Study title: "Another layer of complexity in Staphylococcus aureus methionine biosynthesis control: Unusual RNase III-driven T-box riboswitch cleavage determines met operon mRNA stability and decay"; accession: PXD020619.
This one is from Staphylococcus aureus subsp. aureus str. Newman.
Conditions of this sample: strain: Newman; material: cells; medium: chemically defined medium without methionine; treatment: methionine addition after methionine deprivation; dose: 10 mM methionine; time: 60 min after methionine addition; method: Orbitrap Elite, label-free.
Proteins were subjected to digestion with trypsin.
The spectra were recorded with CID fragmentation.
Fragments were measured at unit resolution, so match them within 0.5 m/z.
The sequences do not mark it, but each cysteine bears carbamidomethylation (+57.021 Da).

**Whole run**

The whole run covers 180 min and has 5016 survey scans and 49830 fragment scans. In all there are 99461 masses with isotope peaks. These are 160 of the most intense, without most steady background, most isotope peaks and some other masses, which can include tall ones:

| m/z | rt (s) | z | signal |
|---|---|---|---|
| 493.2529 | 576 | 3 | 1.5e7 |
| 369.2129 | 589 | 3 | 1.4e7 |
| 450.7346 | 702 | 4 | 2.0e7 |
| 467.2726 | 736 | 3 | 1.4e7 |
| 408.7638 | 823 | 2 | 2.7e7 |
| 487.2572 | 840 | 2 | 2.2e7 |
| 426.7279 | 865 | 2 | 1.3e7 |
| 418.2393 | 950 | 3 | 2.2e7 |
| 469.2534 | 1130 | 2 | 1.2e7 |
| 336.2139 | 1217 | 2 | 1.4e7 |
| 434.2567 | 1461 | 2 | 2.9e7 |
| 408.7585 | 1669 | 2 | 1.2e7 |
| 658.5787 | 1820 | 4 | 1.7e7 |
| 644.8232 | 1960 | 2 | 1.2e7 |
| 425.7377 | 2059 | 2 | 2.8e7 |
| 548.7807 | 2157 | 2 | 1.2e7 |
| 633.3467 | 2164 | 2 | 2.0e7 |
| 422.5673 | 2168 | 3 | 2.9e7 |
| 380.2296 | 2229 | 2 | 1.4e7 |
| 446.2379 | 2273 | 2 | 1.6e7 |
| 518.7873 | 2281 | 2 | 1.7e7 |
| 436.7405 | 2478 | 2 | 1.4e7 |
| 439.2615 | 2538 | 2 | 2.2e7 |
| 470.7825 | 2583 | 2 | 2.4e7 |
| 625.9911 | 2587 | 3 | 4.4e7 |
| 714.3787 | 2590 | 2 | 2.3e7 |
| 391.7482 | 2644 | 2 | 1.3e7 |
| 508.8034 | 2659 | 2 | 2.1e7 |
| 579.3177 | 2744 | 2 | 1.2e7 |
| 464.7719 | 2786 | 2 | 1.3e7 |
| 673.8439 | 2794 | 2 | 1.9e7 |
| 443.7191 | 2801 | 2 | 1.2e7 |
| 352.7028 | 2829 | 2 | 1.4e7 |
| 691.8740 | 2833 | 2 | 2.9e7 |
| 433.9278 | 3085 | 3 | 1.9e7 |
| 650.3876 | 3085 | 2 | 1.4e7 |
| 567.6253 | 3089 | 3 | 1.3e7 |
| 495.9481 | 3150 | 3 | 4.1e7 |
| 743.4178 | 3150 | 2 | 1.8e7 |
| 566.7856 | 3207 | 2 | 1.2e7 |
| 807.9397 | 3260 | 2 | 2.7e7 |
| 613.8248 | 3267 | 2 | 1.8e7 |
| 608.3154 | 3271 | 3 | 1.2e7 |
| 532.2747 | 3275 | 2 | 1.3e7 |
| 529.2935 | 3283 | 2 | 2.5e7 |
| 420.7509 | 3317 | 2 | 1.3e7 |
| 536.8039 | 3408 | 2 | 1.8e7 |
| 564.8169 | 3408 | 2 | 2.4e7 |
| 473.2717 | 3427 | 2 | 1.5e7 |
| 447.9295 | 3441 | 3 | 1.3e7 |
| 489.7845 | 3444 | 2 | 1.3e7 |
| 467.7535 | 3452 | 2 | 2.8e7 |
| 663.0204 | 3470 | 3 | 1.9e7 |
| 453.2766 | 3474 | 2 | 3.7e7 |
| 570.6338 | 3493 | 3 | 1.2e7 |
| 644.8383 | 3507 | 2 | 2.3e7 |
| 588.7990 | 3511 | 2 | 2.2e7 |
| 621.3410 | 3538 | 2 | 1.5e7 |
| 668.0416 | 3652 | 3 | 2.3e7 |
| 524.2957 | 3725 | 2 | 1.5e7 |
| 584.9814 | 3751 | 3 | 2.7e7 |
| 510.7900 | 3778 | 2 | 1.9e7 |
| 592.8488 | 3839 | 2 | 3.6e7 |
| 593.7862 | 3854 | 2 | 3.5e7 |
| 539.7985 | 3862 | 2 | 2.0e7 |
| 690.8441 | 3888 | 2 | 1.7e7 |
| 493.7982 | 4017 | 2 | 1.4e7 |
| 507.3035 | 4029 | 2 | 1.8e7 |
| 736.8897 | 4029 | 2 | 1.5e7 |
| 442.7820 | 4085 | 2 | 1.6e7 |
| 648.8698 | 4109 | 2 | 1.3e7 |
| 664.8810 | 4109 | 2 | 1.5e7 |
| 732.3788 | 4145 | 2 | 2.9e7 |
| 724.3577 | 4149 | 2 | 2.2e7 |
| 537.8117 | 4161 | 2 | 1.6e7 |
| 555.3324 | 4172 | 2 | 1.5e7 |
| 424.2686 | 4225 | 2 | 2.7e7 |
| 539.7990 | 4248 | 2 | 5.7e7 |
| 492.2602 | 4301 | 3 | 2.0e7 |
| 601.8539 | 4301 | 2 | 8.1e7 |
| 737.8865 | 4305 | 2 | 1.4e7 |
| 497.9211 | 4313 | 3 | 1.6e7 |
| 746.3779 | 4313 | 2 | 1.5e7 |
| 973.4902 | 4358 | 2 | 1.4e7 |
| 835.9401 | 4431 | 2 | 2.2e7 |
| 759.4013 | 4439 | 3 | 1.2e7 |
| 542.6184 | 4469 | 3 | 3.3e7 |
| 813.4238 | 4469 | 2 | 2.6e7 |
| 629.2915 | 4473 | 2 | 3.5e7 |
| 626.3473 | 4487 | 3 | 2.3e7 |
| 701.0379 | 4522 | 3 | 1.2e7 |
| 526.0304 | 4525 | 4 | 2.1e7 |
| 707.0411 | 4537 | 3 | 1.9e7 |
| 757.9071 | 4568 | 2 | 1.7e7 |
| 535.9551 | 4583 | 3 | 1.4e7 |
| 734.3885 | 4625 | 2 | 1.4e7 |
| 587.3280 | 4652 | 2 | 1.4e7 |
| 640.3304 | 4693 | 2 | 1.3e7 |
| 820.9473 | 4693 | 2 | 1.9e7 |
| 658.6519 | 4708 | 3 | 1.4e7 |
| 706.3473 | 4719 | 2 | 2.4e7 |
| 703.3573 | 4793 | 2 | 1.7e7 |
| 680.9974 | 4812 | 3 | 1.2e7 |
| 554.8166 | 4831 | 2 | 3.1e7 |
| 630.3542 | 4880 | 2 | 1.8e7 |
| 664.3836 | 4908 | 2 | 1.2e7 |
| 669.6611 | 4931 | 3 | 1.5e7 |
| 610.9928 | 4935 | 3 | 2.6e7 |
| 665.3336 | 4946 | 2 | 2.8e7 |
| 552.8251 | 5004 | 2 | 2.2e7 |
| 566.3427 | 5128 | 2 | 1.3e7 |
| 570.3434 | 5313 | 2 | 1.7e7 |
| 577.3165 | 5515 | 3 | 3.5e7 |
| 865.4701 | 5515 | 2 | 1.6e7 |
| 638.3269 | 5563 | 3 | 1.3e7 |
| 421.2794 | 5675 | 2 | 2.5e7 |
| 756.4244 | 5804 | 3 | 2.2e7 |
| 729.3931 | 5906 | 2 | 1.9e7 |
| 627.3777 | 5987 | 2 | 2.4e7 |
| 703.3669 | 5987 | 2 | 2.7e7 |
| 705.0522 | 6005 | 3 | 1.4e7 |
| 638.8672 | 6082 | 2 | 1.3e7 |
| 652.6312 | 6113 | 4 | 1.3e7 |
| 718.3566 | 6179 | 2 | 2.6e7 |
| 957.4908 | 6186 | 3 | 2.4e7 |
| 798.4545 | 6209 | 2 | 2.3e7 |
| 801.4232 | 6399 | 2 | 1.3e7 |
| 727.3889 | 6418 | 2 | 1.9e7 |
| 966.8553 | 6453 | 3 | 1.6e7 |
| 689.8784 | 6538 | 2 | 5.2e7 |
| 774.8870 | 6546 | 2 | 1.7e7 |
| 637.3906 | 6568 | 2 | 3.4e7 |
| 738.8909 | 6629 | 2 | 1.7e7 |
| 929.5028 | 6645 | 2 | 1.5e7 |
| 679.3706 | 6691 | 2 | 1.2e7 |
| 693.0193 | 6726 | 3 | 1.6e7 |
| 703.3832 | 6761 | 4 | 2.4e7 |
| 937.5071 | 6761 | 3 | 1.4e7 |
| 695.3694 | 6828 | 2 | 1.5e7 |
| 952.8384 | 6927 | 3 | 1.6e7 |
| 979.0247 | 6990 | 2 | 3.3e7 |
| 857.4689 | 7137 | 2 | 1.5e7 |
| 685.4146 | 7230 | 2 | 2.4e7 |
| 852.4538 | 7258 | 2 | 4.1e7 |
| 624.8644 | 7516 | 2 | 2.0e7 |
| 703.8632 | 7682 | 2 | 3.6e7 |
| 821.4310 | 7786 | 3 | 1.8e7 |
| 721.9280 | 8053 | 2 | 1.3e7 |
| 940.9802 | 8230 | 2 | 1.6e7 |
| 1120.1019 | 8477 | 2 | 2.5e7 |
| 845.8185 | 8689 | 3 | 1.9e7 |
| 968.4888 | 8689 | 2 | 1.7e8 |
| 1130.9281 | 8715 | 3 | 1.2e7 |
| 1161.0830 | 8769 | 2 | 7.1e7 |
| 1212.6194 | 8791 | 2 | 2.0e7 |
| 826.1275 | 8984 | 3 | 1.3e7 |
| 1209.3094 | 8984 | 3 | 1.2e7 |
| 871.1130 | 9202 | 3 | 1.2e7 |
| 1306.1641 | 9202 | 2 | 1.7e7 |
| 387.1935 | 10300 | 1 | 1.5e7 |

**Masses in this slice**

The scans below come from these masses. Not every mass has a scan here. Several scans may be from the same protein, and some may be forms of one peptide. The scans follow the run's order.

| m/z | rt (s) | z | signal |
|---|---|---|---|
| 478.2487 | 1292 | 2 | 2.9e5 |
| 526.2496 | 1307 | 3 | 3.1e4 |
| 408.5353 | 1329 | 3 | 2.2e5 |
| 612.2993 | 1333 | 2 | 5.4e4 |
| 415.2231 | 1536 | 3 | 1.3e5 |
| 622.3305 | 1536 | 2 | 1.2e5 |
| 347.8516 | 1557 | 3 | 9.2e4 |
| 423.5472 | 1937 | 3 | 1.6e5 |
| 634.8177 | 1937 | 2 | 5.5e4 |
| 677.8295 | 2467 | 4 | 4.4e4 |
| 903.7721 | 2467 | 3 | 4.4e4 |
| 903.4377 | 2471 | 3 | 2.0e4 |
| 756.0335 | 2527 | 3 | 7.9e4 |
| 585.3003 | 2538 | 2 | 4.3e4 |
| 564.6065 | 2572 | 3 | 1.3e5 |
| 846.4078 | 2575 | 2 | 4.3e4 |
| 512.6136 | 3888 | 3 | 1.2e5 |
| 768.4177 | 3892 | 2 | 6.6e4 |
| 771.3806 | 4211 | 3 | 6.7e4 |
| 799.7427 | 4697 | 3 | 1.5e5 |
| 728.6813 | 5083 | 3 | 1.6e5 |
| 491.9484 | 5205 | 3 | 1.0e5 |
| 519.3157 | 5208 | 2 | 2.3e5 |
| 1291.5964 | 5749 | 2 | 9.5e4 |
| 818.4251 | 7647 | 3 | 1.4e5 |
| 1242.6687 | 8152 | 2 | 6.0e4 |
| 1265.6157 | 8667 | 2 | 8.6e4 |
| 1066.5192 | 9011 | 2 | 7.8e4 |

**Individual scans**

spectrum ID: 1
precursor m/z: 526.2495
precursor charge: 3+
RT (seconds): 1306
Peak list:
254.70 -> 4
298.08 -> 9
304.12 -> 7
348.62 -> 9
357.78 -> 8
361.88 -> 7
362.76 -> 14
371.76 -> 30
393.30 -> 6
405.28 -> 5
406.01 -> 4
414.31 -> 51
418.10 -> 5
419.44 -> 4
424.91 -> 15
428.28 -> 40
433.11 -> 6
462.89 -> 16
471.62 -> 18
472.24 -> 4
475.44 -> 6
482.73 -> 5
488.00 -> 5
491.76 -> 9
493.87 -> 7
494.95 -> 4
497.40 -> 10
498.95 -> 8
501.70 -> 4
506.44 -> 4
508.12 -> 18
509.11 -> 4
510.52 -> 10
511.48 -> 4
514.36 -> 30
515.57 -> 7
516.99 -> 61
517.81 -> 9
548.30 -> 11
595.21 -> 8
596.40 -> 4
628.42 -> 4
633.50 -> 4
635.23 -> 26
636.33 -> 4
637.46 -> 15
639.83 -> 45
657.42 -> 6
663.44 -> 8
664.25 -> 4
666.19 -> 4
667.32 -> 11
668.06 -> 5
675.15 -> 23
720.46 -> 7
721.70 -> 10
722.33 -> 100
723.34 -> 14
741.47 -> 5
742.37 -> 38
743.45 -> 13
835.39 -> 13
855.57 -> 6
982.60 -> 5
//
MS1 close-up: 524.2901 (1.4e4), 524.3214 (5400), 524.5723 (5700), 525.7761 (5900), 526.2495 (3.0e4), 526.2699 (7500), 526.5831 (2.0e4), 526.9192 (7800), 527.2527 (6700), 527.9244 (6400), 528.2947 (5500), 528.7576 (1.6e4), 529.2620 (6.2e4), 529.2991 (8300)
Fragment ions: 254.70 b(4)++, 298.08 b(5)++, 304.12 y(2), 361.88 y(6)++, 362.76 b(6)-H2O++, 371.76 b(6)++, 393.30 b(3), 418.10 y(7)++, 428.28 b(7)++, 433.11 y(3), 471.62 b(8)++, 491.76 y(8)++, 508.12 b(4), 509.11 b(4) 13C, 548.30 y(4), 595.21 b(5), 596.40 b(5) 13C, 635.23 y(5), 636.33 y(5) 13C, 637.46 b(11)++, 722.33 y(6), 723.34 y(6) 13C, 742.37 b(6), 743.45 b(6) 13C, 835.39 y(7), 855.57 b(7), 982.60 y(8)
Shortlist:
- RVHDSFISSDEER [99%]

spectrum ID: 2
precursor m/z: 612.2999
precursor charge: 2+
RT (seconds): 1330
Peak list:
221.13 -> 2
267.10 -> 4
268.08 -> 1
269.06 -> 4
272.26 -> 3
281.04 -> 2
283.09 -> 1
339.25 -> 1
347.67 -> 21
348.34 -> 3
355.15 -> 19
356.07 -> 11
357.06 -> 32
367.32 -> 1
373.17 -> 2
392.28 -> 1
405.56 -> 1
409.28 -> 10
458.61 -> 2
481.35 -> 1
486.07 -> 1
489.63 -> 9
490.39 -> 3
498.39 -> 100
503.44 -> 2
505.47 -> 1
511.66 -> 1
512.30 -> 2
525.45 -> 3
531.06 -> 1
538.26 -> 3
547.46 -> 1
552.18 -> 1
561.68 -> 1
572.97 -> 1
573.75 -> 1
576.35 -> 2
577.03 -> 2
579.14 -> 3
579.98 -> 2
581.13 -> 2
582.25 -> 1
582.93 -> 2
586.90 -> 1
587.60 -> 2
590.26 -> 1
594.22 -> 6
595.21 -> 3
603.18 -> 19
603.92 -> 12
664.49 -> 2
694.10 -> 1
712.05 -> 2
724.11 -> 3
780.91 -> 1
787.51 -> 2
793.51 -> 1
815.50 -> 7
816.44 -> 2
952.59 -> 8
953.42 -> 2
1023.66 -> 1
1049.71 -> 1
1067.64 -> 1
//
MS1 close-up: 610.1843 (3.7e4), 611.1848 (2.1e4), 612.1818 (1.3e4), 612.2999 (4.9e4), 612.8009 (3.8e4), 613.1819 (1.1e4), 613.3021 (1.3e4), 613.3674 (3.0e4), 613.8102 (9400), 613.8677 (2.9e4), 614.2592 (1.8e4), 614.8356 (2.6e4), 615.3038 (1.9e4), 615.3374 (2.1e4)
Fragment ions: 272.26 y(2), 347.67 y(5)++, 409.28 y(3), 489.63 y(7)-H2O++, 498.39 y(7)++, 525.45 b(8)++, 538.26 y(4), 603.18 parent-H2O++, 815.50 b(6), 816.44 b(6) 13C, 952.59 b(7), 953.42 b(7) 13C
Shortlist:
- IDWDREHPR [99%]

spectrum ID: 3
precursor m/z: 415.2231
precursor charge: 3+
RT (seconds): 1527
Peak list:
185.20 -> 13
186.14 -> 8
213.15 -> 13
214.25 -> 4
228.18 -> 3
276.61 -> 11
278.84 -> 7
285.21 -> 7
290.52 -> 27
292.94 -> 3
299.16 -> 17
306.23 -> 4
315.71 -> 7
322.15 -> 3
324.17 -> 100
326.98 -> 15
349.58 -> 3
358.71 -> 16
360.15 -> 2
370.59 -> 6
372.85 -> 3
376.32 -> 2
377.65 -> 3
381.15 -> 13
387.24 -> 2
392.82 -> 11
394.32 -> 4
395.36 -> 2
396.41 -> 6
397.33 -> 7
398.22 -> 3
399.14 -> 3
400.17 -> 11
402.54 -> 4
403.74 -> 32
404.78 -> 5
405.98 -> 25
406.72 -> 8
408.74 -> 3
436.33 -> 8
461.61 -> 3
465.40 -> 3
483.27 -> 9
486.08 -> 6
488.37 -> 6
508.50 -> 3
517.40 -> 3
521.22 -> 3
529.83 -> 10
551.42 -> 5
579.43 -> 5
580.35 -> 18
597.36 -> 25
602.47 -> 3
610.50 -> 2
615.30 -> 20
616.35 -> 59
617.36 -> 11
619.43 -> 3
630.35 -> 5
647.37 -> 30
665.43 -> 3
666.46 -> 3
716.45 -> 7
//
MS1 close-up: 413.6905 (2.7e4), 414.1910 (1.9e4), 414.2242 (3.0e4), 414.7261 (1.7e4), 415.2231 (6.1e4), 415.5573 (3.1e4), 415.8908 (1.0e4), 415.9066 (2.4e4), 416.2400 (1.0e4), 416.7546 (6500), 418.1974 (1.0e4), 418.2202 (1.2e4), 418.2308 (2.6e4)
Fragment ions: 299.16 b(6)++, 322.15 y(2), 324.17 y(5)++, 381.15 y(6)++, 436.33 y(3), 483.27 b(5), 529.83 y(9)++, 580.35 b(6)-NH3, 597.36 b(6), 647.37 y(5)
Shortlist:
- GKSPLNPNNFR [99%]

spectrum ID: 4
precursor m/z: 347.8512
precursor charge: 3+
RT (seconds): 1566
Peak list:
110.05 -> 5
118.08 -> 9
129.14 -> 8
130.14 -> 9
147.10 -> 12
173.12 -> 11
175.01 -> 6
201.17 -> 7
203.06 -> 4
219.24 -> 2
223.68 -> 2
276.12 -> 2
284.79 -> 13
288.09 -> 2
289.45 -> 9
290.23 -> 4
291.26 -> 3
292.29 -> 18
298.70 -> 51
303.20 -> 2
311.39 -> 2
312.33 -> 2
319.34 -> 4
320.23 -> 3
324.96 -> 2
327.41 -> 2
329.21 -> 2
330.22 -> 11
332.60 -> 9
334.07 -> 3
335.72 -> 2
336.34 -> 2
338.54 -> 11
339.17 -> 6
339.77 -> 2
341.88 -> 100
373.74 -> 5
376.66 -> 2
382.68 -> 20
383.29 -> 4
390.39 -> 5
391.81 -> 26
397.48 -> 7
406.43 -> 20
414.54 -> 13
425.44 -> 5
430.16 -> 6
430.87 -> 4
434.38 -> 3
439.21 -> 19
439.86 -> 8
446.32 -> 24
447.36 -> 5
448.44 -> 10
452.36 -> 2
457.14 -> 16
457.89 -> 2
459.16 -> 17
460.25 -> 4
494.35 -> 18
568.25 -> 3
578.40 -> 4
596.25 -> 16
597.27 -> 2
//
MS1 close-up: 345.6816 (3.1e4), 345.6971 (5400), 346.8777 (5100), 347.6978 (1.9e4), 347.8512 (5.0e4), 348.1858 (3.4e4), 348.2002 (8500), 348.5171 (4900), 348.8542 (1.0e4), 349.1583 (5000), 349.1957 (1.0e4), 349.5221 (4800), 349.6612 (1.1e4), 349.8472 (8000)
Fragment ions: 110.05 immonium H, 129.14 y(1)-H2O, 130.14 y(1)-NH3, 147.10 y(1), 203.06 a(2), 223.68 y(4)++, 292.29 y(5)++, 298.70 b(5)++, 329.21 y(3)-H2O, 330.22 y(3)-NH3, 341.88 parent-H2O+++, 382.68 b(7)-H2O++, 391.81 b(7)++, 406.43 y(7)++, 446.32 y(4), 447.36 y(4) 13C, 448.44 b(8)++, 459.16 b(4), 460.25 b(4) 13C, 596.25 b(5), 597.27 b(5) 13C
Shortlist:
- M[Oxidation]T[Dehydrated]IDHVSIK [50%]
- M[Oxidation]TID[Dehydrated]HVSIK [35%]
Same sequence; the site is what is uncertain.

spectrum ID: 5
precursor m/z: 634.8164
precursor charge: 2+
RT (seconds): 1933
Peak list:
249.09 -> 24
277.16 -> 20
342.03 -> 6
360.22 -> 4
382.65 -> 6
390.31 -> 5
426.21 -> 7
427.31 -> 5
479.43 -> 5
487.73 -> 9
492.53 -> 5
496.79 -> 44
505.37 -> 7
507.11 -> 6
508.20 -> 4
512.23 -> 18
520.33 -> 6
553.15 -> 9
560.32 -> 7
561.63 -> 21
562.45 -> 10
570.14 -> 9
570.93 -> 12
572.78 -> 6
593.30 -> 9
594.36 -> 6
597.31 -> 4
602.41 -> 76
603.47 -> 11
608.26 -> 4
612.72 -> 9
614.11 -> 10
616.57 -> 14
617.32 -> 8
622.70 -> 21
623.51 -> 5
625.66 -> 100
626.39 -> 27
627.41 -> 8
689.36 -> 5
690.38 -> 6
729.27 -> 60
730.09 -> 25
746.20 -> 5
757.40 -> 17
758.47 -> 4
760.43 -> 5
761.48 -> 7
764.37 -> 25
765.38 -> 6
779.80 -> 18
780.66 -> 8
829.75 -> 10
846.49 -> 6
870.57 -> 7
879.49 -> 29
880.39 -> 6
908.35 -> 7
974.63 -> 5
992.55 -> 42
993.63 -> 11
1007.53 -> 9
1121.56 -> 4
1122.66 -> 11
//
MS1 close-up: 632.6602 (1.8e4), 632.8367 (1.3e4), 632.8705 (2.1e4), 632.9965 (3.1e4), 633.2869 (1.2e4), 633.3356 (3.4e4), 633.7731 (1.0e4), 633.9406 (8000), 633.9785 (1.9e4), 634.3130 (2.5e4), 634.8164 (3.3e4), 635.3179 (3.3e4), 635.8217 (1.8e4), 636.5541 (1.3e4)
Fragment ions: 249.09 a(2), 277.16 b(2), 390.31 b(3), 487.73 y(8)-H2O++, 496.79 y(8)++, 505.37 b(4), 512.23 y(4), 625.66 parent-H2O++, 757.40 b(6), 758.47 b(6) 13C, 764.37 y(6), 765.38 y(6) 13C, 870.57 b(7), 879.49 y(7), 880.39 y(7) 13C, 974.63 y(8)-H2O, 992.55 y(8), 993.63 y(8) 13C, 1007.53 b(8), 1122.66 b(9)
Shortlist:
- YIIDHDLHDK [99%]

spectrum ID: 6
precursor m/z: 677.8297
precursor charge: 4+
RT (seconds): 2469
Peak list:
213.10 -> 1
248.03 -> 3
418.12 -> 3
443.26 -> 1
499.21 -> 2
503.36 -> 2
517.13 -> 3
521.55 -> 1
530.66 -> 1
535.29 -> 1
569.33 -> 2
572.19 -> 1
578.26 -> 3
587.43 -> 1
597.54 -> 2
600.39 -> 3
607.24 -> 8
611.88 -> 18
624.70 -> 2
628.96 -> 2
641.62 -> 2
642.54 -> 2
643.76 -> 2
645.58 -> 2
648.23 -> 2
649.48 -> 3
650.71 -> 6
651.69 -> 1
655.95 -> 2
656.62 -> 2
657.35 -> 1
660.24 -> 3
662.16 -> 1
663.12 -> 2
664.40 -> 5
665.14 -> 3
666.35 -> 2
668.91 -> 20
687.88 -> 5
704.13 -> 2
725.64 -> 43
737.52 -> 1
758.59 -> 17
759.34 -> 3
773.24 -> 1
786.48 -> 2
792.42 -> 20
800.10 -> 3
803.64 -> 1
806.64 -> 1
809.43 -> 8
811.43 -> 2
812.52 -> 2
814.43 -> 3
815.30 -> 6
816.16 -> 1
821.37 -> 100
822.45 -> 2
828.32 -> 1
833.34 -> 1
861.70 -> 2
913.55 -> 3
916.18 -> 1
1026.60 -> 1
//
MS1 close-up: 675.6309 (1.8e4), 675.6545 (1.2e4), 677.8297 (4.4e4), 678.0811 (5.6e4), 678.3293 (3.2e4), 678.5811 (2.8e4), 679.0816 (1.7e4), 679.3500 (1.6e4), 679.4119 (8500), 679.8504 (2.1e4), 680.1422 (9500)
Fragment ions: 248.03 b(2), 418.12 b(4)-H2O, 517.13 b(5)-H2O, 597.54 y(16)+++, 649.48 y(17)+++, 664.40 y(12)-H2O++, 687.88 y(18)+++, 725.64 y(19)+++, 758.59 y(20)+++, 792.42 y(21)+++, 821.37 y(22)+++
Shortlist:
- SCSTVIDRPM[Oxidation]TVNTVNNDVKDAQK [90%]

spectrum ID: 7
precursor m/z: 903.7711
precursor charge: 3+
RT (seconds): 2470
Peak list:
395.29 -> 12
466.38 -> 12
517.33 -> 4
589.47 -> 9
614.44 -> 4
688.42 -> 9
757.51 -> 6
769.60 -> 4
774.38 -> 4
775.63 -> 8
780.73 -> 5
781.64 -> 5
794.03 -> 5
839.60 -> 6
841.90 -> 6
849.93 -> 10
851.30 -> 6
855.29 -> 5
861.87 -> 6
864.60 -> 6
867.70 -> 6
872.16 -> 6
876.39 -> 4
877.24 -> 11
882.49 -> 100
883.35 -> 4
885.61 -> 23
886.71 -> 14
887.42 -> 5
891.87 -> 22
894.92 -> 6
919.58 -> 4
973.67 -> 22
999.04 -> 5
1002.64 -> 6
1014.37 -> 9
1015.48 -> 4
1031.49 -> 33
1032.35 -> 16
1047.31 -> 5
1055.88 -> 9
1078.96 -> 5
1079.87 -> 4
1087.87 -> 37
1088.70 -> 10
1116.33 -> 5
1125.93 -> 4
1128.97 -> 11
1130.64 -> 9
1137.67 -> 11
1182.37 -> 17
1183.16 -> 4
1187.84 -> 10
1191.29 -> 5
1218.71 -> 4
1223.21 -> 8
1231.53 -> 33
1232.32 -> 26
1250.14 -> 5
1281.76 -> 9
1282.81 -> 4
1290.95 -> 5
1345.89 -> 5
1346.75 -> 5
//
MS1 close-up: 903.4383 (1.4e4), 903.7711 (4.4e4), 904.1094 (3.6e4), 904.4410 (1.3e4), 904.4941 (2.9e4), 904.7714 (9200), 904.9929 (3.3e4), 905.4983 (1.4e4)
Fragment ions: 589.47 y(5), 688.42 y(6), 839.60 b(15)++, 1014.37 y(9)-H2O, 1031.49 y(18)++, 1087.87 y(19)++, 1128.97 y(20)-NH3++ or y(20)-H2O++, 1137.67 y(20)++, 1182.37 b(21)++, 1187.84 y(21)++, 1231.53 y(22)++, 1346.75 y(12)
Shortlist:
- SCSTVIDRPM[Oxidation]TVNTVNN[Deamidated]DVKDAQK [45%]
- SCSTVIDRPM[Oxidation]TVNTVN[Deamidated]NDVKDAQK [30%]
- SCSTVIDRPM[Oxidation]TVNTVNNDVKDAQK at M+1 [10%]
- something unlisted [15%]
The 1 Da shift has two readings: isotope or deamidation.

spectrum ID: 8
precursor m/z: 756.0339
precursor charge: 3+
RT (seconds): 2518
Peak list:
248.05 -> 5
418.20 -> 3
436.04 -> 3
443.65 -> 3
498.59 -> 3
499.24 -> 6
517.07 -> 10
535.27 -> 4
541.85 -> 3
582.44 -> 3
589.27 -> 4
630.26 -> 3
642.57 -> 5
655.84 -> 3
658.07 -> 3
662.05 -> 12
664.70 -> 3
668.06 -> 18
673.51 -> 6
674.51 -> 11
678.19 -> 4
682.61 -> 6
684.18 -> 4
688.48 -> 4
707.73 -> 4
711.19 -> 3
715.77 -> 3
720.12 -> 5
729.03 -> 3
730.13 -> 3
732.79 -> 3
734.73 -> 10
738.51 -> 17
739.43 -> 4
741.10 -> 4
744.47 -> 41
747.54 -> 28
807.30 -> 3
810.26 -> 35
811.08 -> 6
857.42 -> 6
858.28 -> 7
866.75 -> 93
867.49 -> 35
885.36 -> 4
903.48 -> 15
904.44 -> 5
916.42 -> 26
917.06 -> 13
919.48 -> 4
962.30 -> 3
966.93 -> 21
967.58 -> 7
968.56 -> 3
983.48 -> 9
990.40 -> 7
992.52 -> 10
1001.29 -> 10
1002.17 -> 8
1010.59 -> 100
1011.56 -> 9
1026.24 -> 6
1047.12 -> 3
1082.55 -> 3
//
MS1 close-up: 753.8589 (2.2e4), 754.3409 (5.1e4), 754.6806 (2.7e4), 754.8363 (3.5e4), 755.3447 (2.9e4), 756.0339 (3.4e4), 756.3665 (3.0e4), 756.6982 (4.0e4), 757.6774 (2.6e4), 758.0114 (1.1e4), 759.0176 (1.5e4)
Fragment ions: 248.05 b(2), 418.20 b(4)-H2O, 436.04 b(4), 517.07 b(5)-H2O, 535.27 b(5), 582.44 b(10)++, 589.27 y(5), 630.26 b(6)-H2O, 674.51 y(12)++, 688.48 y(6), 810.26 y(14)++, 866.75 y(15)++, 903.48 y(8), 904.44 y(8) 13C, 916.42 y(16)++, 919.48 b(8), 966.93 y(17)++
Shortlist:
- SCSTVIDRPM[Oxidation]TVNTVNNDVK [99%]

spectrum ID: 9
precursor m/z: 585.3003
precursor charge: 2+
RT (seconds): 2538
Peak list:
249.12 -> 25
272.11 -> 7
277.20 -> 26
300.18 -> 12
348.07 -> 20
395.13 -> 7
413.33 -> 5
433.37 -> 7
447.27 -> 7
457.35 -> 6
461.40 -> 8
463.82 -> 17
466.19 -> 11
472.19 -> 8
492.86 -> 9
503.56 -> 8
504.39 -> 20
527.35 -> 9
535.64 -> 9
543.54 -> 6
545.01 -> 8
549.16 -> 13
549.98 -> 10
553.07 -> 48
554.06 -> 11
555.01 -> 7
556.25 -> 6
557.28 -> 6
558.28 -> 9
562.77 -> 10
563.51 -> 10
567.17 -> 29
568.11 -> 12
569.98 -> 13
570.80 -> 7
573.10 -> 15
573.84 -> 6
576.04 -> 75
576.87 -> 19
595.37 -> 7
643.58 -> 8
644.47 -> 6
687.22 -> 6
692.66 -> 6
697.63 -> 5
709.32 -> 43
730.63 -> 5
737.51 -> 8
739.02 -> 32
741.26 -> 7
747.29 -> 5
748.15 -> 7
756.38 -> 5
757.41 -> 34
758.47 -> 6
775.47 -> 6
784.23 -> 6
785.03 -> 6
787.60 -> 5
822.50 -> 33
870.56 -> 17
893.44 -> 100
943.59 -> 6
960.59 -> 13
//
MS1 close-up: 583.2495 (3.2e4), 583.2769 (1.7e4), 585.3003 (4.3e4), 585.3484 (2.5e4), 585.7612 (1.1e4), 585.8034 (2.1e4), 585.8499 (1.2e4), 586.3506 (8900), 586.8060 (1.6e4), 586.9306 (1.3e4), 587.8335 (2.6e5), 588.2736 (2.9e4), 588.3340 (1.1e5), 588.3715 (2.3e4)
Fragment ions: 249.12 a(2), 277.20 b(2), 348.07 b(3), 395.13 y(3), 433.37 a(4), 447.27 y(8)++, 461.40 b(4), 466.19 y(4), 558.28 b(5)-NH3, 576.04 parent-H2O++, 595.37 y(5), 709.32 y(6), 757.41 b(7)-H2O, 775.47 b(7), 822.50 y(7), 893.44 y(8)
Shortlist:
- YLALNEATM[Oxidation]K [99%]

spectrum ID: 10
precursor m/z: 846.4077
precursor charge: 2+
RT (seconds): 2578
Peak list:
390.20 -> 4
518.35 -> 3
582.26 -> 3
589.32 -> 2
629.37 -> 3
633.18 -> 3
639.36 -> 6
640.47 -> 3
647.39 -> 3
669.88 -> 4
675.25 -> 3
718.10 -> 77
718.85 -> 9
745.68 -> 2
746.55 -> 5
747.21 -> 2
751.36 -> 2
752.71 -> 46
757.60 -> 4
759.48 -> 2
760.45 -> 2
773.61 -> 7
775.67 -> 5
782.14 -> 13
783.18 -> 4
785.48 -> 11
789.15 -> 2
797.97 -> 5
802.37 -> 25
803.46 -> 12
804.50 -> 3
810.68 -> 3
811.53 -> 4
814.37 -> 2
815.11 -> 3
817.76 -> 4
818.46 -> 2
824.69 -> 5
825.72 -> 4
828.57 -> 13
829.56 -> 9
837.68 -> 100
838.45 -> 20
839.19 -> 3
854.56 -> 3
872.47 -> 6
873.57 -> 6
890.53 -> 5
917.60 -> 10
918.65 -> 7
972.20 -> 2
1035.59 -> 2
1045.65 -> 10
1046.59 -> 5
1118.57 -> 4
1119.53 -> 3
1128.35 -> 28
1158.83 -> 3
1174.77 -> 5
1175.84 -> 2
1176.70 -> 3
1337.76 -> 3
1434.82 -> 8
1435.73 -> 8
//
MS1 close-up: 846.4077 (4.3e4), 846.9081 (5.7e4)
Fragment ions: 518.35 b(4), 582.26 y(4), 629.37 b(5)-H2O, 639.36 y(5), 640.47 y(5) 13C, 647.39 b(5), 718.10 y(11)++, 757.60 b(6)-H2O, 775.67 b(6), 782.14 y(12)++, 785.48 y(6)-NH3, 802.37 y(6), 803.46 y(6) 13C, 837.68 parent-H2O++, 872.47 b(7)-H2O, 890.53 b(7), 917.60 y(7), 918.65 y(7) 13C, 1035.59 b(8)-H2O, 1045.65 y(8), 1046.59 y(8) 13C, 1174.77 y(9), 1175.84 y(9) 13C, 1434.82 y(11), 1435.73 y(11) 13C
Shortlist:
- EKPYEKDYGPFYR [99%]

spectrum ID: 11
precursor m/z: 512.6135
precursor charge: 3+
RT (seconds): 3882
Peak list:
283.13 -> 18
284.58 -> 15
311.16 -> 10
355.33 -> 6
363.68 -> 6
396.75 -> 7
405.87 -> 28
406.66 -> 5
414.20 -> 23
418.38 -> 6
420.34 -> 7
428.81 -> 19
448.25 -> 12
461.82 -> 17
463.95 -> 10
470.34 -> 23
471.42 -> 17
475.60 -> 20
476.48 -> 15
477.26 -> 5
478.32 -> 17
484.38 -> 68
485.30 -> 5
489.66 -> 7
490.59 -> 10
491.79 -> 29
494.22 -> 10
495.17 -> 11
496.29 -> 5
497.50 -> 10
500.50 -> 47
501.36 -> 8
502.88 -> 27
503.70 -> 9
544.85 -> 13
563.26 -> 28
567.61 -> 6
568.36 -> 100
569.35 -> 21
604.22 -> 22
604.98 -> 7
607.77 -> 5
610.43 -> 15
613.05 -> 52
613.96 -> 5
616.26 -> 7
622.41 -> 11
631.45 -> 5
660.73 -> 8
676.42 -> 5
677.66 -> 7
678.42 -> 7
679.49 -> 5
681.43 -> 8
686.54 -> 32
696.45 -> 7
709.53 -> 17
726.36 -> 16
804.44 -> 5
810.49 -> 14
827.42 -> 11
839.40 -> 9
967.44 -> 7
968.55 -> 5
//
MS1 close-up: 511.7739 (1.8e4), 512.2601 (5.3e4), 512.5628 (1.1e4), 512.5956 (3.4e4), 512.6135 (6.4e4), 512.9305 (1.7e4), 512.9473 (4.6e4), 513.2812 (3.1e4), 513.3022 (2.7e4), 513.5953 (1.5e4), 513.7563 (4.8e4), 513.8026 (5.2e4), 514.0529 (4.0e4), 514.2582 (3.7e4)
Fragment ions: 355.33 b(7)++, 363.68 y(5)++, 396.75 b(8)-H2O++, 414.20 y(6)++, 448.25 y(3), 463.95 y(7)++, 478.32 b(9)-H2O++, 544.85 b(10)++, 563.26 y(4), 610.43 b(6), 681.43 b(12)++, 709.53 b(7), 726.36 y(5), 810.49 b(8), 827.42 y(6)
Shortlist:
- TGKPLLVTYDLCR [99%]

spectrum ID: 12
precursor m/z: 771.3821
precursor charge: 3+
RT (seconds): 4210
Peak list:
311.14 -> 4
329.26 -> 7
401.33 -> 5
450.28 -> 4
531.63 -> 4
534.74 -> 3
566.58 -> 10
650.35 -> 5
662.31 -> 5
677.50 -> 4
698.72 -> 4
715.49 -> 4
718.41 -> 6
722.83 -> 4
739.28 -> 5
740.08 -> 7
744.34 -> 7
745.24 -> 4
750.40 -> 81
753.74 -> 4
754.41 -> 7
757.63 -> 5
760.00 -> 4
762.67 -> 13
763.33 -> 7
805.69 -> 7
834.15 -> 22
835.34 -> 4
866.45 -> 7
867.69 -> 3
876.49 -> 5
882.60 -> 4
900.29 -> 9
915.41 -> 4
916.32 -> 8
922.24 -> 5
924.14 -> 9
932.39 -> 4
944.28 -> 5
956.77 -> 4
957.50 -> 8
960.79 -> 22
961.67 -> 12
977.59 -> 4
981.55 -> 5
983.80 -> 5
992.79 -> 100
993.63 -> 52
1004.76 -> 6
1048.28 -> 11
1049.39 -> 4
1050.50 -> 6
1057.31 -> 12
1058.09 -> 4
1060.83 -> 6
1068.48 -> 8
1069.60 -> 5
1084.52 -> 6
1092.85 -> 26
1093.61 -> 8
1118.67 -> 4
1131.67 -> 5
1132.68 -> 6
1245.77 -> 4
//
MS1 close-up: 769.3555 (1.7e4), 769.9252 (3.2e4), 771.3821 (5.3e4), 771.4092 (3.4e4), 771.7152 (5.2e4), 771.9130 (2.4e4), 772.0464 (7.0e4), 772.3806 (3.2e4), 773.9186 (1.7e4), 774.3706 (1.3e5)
Fragment ions: 329.26 b(3), 450.28 y(3), 566.58 b(11)++, 650.35 y(5), 834.15 y(15)++, 866.45 y(7), 981.55 y(8), 992.79 y(18)++, 1048.28 y(19)-H2O++, 1050.50 y(9)-H2O, 1057.31 y(19)++, 1068.48 y(9), 1069.60 y(9) 13C, 1092.85 y(20)++, 1131.67 b(11)
Shortlist:
- KAEPGYGPLFAISDSEAEM[Oxidation]RK [99%]

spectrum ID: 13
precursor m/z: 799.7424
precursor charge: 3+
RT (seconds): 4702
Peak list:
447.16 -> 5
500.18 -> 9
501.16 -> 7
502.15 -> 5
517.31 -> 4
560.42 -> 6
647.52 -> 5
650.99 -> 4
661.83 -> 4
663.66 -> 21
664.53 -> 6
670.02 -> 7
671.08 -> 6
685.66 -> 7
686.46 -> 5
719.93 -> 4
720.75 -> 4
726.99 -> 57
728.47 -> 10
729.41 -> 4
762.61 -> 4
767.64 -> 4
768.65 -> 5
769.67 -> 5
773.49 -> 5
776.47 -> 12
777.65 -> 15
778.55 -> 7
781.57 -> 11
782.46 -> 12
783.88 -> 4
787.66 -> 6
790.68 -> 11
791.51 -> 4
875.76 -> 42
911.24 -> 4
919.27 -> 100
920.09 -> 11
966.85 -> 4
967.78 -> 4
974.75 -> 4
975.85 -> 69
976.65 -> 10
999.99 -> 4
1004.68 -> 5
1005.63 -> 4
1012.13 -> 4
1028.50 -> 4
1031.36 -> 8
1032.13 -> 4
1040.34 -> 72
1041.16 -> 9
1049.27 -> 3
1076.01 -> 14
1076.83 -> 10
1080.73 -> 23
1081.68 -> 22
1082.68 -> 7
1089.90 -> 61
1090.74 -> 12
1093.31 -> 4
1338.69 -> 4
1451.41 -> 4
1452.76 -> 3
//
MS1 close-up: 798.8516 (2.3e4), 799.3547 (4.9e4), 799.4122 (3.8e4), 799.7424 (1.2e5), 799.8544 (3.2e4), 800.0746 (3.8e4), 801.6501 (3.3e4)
Fragment ions: 447.16 b(4), 560.42 b(5), 647.52 b(6), 726.99 y(20)+++, 762.61 y(14)++, 875.76 y(16)++, 919.27 y(17)++, 975.85 y(18)++ or b(18)++, 1040.34 y(19)++, 1076.01 b(20)++, 1080.73 y(20)-H2O++, 1089.90 y(20)++
Shortlist:
- AFVEISPELAEDRGIHEGAEVK at M+1 [99%]

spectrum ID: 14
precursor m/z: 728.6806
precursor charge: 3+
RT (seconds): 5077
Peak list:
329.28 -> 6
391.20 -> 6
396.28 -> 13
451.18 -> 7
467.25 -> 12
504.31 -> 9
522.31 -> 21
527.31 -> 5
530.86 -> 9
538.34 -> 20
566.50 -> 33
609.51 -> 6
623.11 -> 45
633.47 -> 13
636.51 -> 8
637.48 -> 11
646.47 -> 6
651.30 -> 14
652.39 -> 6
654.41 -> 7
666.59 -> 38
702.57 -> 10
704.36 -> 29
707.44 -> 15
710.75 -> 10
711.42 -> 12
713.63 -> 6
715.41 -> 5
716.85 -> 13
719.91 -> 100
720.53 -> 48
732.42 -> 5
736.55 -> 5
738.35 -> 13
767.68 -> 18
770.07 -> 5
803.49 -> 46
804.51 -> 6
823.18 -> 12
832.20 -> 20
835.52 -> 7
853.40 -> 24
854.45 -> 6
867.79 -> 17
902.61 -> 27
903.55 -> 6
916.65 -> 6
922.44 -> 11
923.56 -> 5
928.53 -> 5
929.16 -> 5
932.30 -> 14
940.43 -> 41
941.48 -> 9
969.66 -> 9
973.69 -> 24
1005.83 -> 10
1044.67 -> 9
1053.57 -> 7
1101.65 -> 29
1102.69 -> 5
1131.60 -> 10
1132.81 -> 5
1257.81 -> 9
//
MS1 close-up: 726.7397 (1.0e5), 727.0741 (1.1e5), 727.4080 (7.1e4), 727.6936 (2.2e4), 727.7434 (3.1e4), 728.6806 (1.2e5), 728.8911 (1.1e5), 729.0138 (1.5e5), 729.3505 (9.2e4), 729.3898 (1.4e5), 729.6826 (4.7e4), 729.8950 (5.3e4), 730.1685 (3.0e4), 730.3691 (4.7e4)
Compared with scan 12, this peptide measures about 128.10 Da lighter. Recurring here: that scan's b(3), b(11) and b(11)++. Moved by the same mass, divided by the ion's charge: that scan's y(5) to 522.31 (y(4) here), y(7) to 738.35 (y(6) here), y(8) to 853.40 (y(7) here), y(9) to 940.43 (y(8) here), y(15)++ to 770.07 (y(14)++ here).
Fragment ions: 329.28 b(3), 451.18 y(3), 504.31 y(4)-H2O, 522.31 y(4), 527.31 y(9)++, 530.86 b(10)++, 566.50 b(11)++, 623.11 b(12)++, 636.51 y(11)++, 646.47 b(6), 651.30 y(5), 652.39 y(5) 13C, 666.59 b(13)++, 732.42 y(13)-H2O++, 738.35 y(6), 767.68 b(15)++, 770.07 y(14)++, 823.18 b(16)-H2O++, 832.20 b(16)++, 853.40 y(7), 854.45 y(7) 13C, 867.79 b(17)++, 922.44 y(8)-H2O, 923.56 y(8)-H2O 13C, 928.53 y(17)++, 932.30 b(18)++, 940.43 y(8), 941.48 y(8) 13C, 1005.83 b(19)++, 1053.57 y(9), 1131.60 b(11)
Shortlist:
- KAEPGYGPLFAISDSEAEM[Oxidation]R [99%]

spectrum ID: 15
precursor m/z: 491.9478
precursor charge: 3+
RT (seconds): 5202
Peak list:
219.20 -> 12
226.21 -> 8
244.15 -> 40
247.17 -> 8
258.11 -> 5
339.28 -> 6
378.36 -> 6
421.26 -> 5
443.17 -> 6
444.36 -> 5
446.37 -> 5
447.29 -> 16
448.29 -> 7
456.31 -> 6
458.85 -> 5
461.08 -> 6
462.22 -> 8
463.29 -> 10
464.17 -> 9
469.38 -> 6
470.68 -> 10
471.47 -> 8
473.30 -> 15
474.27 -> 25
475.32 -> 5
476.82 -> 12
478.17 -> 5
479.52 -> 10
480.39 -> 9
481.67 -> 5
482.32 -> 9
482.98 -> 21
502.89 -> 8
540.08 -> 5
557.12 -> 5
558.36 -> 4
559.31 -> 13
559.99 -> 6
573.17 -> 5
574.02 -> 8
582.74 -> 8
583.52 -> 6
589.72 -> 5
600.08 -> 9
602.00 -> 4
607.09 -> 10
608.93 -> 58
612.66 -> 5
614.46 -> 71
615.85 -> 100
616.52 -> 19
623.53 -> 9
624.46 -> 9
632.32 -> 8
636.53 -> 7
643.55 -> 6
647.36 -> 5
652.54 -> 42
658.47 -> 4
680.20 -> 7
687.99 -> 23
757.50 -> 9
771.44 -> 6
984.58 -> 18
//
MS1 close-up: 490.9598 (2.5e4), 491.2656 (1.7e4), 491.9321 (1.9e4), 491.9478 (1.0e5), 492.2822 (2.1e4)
Fragment ions: 219.20 a(2), 226.21 y(2)-H2O, 244.15 y(2), 247.17 b(2), 443.17 y(8)++, 456.31 b(4)-H2O, 474.27 b(4), 475.32 b(4) 13C, 607.09 b(11)-H2O++, 614.46 y(11)++, 615.85 b(11)++, 687.99 y(12)++
Shortlist:
- VFNIDVVLSKDPK [99%]

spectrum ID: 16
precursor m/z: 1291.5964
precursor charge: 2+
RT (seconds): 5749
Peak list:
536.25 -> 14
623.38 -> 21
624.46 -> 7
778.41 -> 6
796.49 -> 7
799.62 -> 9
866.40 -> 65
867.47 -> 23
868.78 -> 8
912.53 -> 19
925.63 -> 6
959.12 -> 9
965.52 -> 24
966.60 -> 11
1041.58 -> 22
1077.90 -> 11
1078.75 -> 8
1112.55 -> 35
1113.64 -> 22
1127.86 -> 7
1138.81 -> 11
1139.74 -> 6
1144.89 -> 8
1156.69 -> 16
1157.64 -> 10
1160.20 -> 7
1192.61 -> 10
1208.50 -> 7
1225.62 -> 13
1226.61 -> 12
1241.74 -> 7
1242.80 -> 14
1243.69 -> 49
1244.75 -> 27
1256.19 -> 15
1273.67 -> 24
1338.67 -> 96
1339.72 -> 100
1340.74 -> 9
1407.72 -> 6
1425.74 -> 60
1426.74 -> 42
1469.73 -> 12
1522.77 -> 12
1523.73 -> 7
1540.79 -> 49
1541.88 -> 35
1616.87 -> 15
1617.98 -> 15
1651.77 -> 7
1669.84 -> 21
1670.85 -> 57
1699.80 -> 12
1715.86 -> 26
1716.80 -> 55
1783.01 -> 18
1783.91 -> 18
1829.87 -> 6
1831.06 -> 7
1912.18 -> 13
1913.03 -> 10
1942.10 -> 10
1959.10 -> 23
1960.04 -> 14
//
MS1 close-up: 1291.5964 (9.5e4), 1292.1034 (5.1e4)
Fragment ions: nothing assigned
Shortlist: no reliable match

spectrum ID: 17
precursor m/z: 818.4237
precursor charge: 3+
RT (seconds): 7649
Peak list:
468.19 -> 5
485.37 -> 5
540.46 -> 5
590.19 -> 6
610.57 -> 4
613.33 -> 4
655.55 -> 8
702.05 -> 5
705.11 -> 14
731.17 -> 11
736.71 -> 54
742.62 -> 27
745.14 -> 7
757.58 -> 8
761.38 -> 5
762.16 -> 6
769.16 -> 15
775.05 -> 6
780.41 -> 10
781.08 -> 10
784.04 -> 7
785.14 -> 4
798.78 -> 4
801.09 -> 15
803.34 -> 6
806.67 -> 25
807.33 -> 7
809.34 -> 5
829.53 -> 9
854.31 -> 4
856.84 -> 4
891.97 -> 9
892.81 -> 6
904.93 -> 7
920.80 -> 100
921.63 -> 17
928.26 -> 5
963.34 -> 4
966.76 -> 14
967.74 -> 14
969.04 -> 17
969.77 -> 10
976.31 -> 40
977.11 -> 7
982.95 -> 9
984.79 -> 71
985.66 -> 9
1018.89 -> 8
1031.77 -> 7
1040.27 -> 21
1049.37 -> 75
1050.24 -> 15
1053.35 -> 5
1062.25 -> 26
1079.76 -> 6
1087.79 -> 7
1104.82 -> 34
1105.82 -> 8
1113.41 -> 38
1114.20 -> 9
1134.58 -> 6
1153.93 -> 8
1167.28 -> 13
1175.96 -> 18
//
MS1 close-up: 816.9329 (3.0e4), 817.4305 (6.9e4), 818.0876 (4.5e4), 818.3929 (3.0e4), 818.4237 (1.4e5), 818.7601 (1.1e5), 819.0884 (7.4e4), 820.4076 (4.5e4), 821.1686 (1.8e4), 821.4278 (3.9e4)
Fragment ions: 468.19 b(4)-NH3, 485.37 b(4), 613.33 b(5), 655.55 y(11)++, 705.11 y(12)++, 742.62 y(19)+++, 761.38 y(13)++, 829.53 y(7), 891.97 y(15)++, 920.80 y(16)++, 966.76 y(8), 984.79 y(17)++, 1040.27 y(18)-H2O++, 1049.37 y(18)++, 1079.76 y(9), 1113.41 y(19)++
Shortlist:
- LNQEQGCTIVMVLHDINQAIR at M+1 [98%]

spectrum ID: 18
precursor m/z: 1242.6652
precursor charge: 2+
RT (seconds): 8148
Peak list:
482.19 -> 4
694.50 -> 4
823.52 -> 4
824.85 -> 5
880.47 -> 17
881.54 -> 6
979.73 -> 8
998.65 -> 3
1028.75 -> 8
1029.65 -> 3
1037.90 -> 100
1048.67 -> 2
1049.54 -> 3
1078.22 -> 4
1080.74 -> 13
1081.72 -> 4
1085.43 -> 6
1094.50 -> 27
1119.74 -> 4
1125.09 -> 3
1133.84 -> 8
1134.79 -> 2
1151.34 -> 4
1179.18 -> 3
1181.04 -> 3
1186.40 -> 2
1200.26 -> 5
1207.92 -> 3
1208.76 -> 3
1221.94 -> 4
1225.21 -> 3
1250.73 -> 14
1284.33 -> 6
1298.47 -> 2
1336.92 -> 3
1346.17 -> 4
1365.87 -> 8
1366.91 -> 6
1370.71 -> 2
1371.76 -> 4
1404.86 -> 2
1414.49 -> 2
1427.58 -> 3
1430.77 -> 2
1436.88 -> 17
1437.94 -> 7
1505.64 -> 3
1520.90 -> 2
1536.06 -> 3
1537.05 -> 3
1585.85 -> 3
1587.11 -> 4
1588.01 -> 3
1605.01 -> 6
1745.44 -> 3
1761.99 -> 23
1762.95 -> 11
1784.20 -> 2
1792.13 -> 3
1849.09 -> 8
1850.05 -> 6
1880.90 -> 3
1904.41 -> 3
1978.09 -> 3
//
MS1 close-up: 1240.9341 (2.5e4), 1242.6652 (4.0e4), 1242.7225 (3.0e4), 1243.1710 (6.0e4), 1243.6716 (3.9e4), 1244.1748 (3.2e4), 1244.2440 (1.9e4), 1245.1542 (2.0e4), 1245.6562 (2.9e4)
Fragment ions: 694.50 y(6), 823.52 y(7), 880.47 y(8), 979.73 y(9), 1028.75 y(20)-H2O++, 1037.90 y(20)++, 1048.67 b(10), 1080.74 y(10), 1081.72 y(10) 13C, 1094.50 y(21)++, 1119.74 b(11), 1186.40 y(23)++, 1250.73 y(12), 1365.87 y(13), 1366.91 y(13) 13C, 1404.86 b(14), 1436.88 y(14), 1437.94 y(14) 13C, 1536.06 y(15), 1537.05 y(15) 13C, 1587.11 b(16)-H2O, 1605.01 b(16), 1761.99 y(17), 1762.95 y(17) 13C, 1849.09 y(18), 1850.05 y(18) 13C
Shortlist:
- IAILPQSPEVADGLTVGELVSYGR [99%]

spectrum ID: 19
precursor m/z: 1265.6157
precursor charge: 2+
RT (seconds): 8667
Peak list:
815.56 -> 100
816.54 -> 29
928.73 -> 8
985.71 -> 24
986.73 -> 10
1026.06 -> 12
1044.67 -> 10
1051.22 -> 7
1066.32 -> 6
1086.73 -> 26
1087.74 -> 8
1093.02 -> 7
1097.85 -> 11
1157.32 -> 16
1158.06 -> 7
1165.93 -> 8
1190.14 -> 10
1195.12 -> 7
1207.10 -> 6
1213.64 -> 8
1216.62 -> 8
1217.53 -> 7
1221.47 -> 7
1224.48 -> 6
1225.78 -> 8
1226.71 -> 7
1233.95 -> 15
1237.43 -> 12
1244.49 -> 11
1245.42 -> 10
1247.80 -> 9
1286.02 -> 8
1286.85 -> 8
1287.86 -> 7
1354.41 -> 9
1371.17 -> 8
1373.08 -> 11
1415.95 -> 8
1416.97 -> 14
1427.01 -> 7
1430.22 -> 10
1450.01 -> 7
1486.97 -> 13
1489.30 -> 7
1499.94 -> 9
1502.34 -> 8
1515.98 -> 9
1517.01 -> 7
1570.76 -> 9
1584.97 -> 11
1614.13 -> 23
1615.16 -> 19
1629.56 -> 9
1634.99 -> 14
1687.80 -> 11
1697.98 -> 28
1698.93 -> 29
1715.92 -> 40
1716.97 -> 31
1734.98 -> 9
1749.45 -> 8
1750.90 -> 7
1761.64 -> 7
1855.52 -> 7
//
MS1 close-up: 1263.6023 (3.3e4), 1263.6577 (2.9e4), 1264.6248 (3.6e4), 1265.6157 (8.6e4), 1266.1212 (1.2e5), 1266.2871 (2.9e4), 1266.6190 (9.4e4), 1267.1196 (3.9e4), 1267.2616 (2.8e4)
Fragment ions: 815.56 y(7), 816.54 y(7) 13C, 928.73 y(8), 985.71 y(9), 986.73 y(9) 13C, 1044.67 b(9), 1086.73 y(10), 1087.74 y(10) 13C, 1165.93 y(21)++, 1216.62 a(11), 1244.49 b(11), 1245.42 b(11) 13C, 1286.85 y(12), 1287.86 y(12) 13C, 1415.95 y(13), 1486.97 y(14), 1697.98 b(16)-H2O, 1698.93 b(16)-H2O 13C, 1715.92 b(16), 1716.97 b(16) 13C
Shortlist:
- SLETFTM[Oxidation]AFAEEATGIPESELIK [90%]

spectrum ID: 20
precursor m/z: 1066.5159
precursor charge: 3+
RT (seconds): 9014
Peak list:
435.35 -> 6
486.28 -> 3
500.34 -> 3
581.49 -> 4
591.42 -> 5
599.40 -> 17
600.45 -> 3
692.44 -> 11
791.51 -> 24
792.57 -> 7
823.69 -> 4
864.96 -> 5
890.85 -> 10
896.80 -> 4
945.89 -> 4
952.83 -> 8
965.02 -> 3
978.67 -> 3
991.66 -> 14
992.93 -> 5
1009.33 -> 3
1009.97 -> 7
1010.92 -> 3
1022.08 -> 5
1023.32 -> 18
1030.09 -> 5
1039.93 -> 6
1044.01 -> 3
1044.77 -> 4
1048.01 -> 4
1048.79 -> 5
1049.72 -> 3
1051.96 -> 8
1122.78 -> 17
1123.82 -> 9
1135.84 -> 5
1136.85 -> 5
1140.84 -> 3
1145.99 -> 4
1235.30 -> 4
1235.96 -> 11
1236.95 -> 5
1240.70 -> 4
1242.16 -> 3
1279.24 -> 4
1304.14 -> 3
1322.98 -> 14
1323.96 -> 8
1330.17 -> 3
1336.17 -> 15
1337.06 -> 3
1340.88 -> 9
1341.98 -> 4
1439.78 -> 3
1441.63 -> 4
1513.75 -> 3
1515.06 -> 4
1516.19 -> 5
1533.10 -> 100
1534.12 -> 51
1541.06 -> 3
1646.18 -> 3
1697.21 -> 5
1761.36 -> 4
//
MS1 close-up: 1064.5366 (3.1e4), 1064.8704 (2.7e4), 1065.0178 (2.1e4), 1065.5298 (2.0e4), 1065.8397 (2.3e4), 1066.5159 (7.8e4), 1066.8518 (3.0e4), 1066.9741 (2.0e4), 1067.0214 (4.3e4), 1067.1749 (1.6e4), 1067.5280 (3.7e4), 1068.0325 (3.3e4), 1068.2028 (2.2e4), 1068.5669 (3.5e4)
Fragment ions: 692.44 b(6)-H2O, 1009.97 b(21)++, 1140.84 y(22)++, 1235.96 y(24)-H2O++ or y(24)-NH3++, 1533.10 b(15), 1534.12 b(15) 13C
Shortlist:
- HYSHKGHASVINGSGNGNSGGWKKPGYWSK [25%]
- something unlisted [75%]

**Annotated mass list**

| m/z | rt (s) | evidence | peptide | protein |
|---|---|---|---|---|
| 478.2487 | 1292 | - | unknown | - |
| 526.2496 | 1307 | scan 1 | RVHDSFISSDEER | nadK |
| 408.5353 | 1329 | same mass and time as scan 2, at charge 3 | IDWDREHPR | SAV2309 (or a close relative) |
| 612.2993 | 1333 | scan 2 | IDWDREHPR | SAV2309 (or a close relative) |
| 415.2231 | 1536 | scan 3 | GKSPLNPNNFR | SAV2309 (or a close relative) |
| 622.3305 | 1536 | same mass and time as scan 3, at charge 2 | GKSPLNPNNFR | SAV2309 (or a close relative) |
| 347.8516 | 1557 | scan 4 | M[Oxidation]T[Dehydrated]IDHVSIK (site uncertain) | nadK |
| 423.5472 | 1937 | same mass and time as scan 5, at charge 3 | YIIDHDLHDK | SAV2309 (or a close relative) |
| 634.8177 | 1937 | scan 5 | YIIDHDLHDK | SAV2309 (or a close relative) |
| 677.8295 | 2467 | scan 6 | SCSTVIDRPM[Oxidation]TVNTVNNDVKDAQK | SAV2309 (or a close relative) |
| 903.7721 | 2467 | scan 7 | SCSTVIDRPM[Oxidation]TVNTVNN[Deamidated]DVKDAQK (uncertain) | SAV2309 (or a close relative) |
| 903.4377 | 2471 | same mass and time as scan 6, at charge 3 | SCSTVIDRPM[Oxidation]TVNTVNNDVKDAQK | SAV2309 (or a close relative) |
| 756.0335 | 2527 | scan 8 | SCSTVIDRPM[Oxidation]TVNTVNNDVK | SAV2309 (or a close relative) |
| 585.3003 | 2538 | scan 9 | YLALNEATM[Oxidation]K | nadK |
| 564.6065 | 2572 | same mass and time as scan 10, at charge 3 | EKPYEKDYGPFYR | SAV2309 (or a close relative) |
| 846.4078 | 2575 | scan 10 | EKPYEKDYGPFYR | SAV2309 (or a close relative) |
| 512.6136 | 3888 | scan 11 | TGKPLLVTYDLCR | fhuA |
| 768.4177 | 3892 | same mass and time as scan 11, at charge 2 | TGKPLLVTYDLCR | fhuA |
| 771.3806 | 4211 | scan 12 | KAEPGYGPLFAISDSEAEM[Oxidation]RK | SAV2309 (or a close relative) |
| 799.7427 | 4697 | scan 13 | AFVEISPELAEDRGIHEGAEVK at M+1 | SAV2309 (or a close relative) |
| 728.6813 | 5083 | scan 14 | KAEPGYGPLFAISDSEAEM[Oxidation]R | SAV2309 (or a close relative) |
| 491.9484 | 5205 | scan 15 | VFNIDVVLSKDPK | fhuA |
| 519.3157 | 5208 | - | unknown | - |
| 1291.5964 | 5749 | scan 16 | unknown | - |
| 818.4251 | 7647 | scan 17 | LNQEQGCTIVMVLHDINQAIR at M+1 | fhuA |
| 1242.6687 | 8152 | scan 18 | IAILPQSPEVADGLTVGELVSYGR | fhuA |
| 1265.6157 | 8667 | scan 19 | SLETFTM[Oxidation]AFAEEATGIPESELIK | SAV2309 (or a close relative) |
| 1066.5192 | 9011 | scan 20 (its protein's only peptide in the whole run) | HYSHKGHASVINGSGNGNSGGWKKPGYWSK (only a guess) | Lactococcin 972 family bacteriocin (A0A7Z1MYB3), if the peptide is right (rests on one peptide) |

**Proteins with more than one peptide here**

- Scans 1, 4 and 9: 3 peptides of NAD kinase (nadK, A6QFL7). These scans cover residues 118-127, 220-228 and 257-269 of its 269 residues.
- Scans 2, 3, 5, 6, 7, 8, 10, 12, 13, 14 and 19: 10 peptides of Putative formate dehydrogenase SAV2309 (SAV2309, Q931G2). These scans cover residues 62-85, 129-141, 168-176, 234-254, 484-493, 509-531, 851-872 and 943-953 of its 984 residues. Each could also come from a close relative.
- Scans 11, 15, 17 and 18: 4 peptides of Ferrichrome transport ATP-binding protein fhuA (fhuA, A0A0H3KBC1). These scans cover residues 79-102, 185-205 and 236-261 of its 265 residues.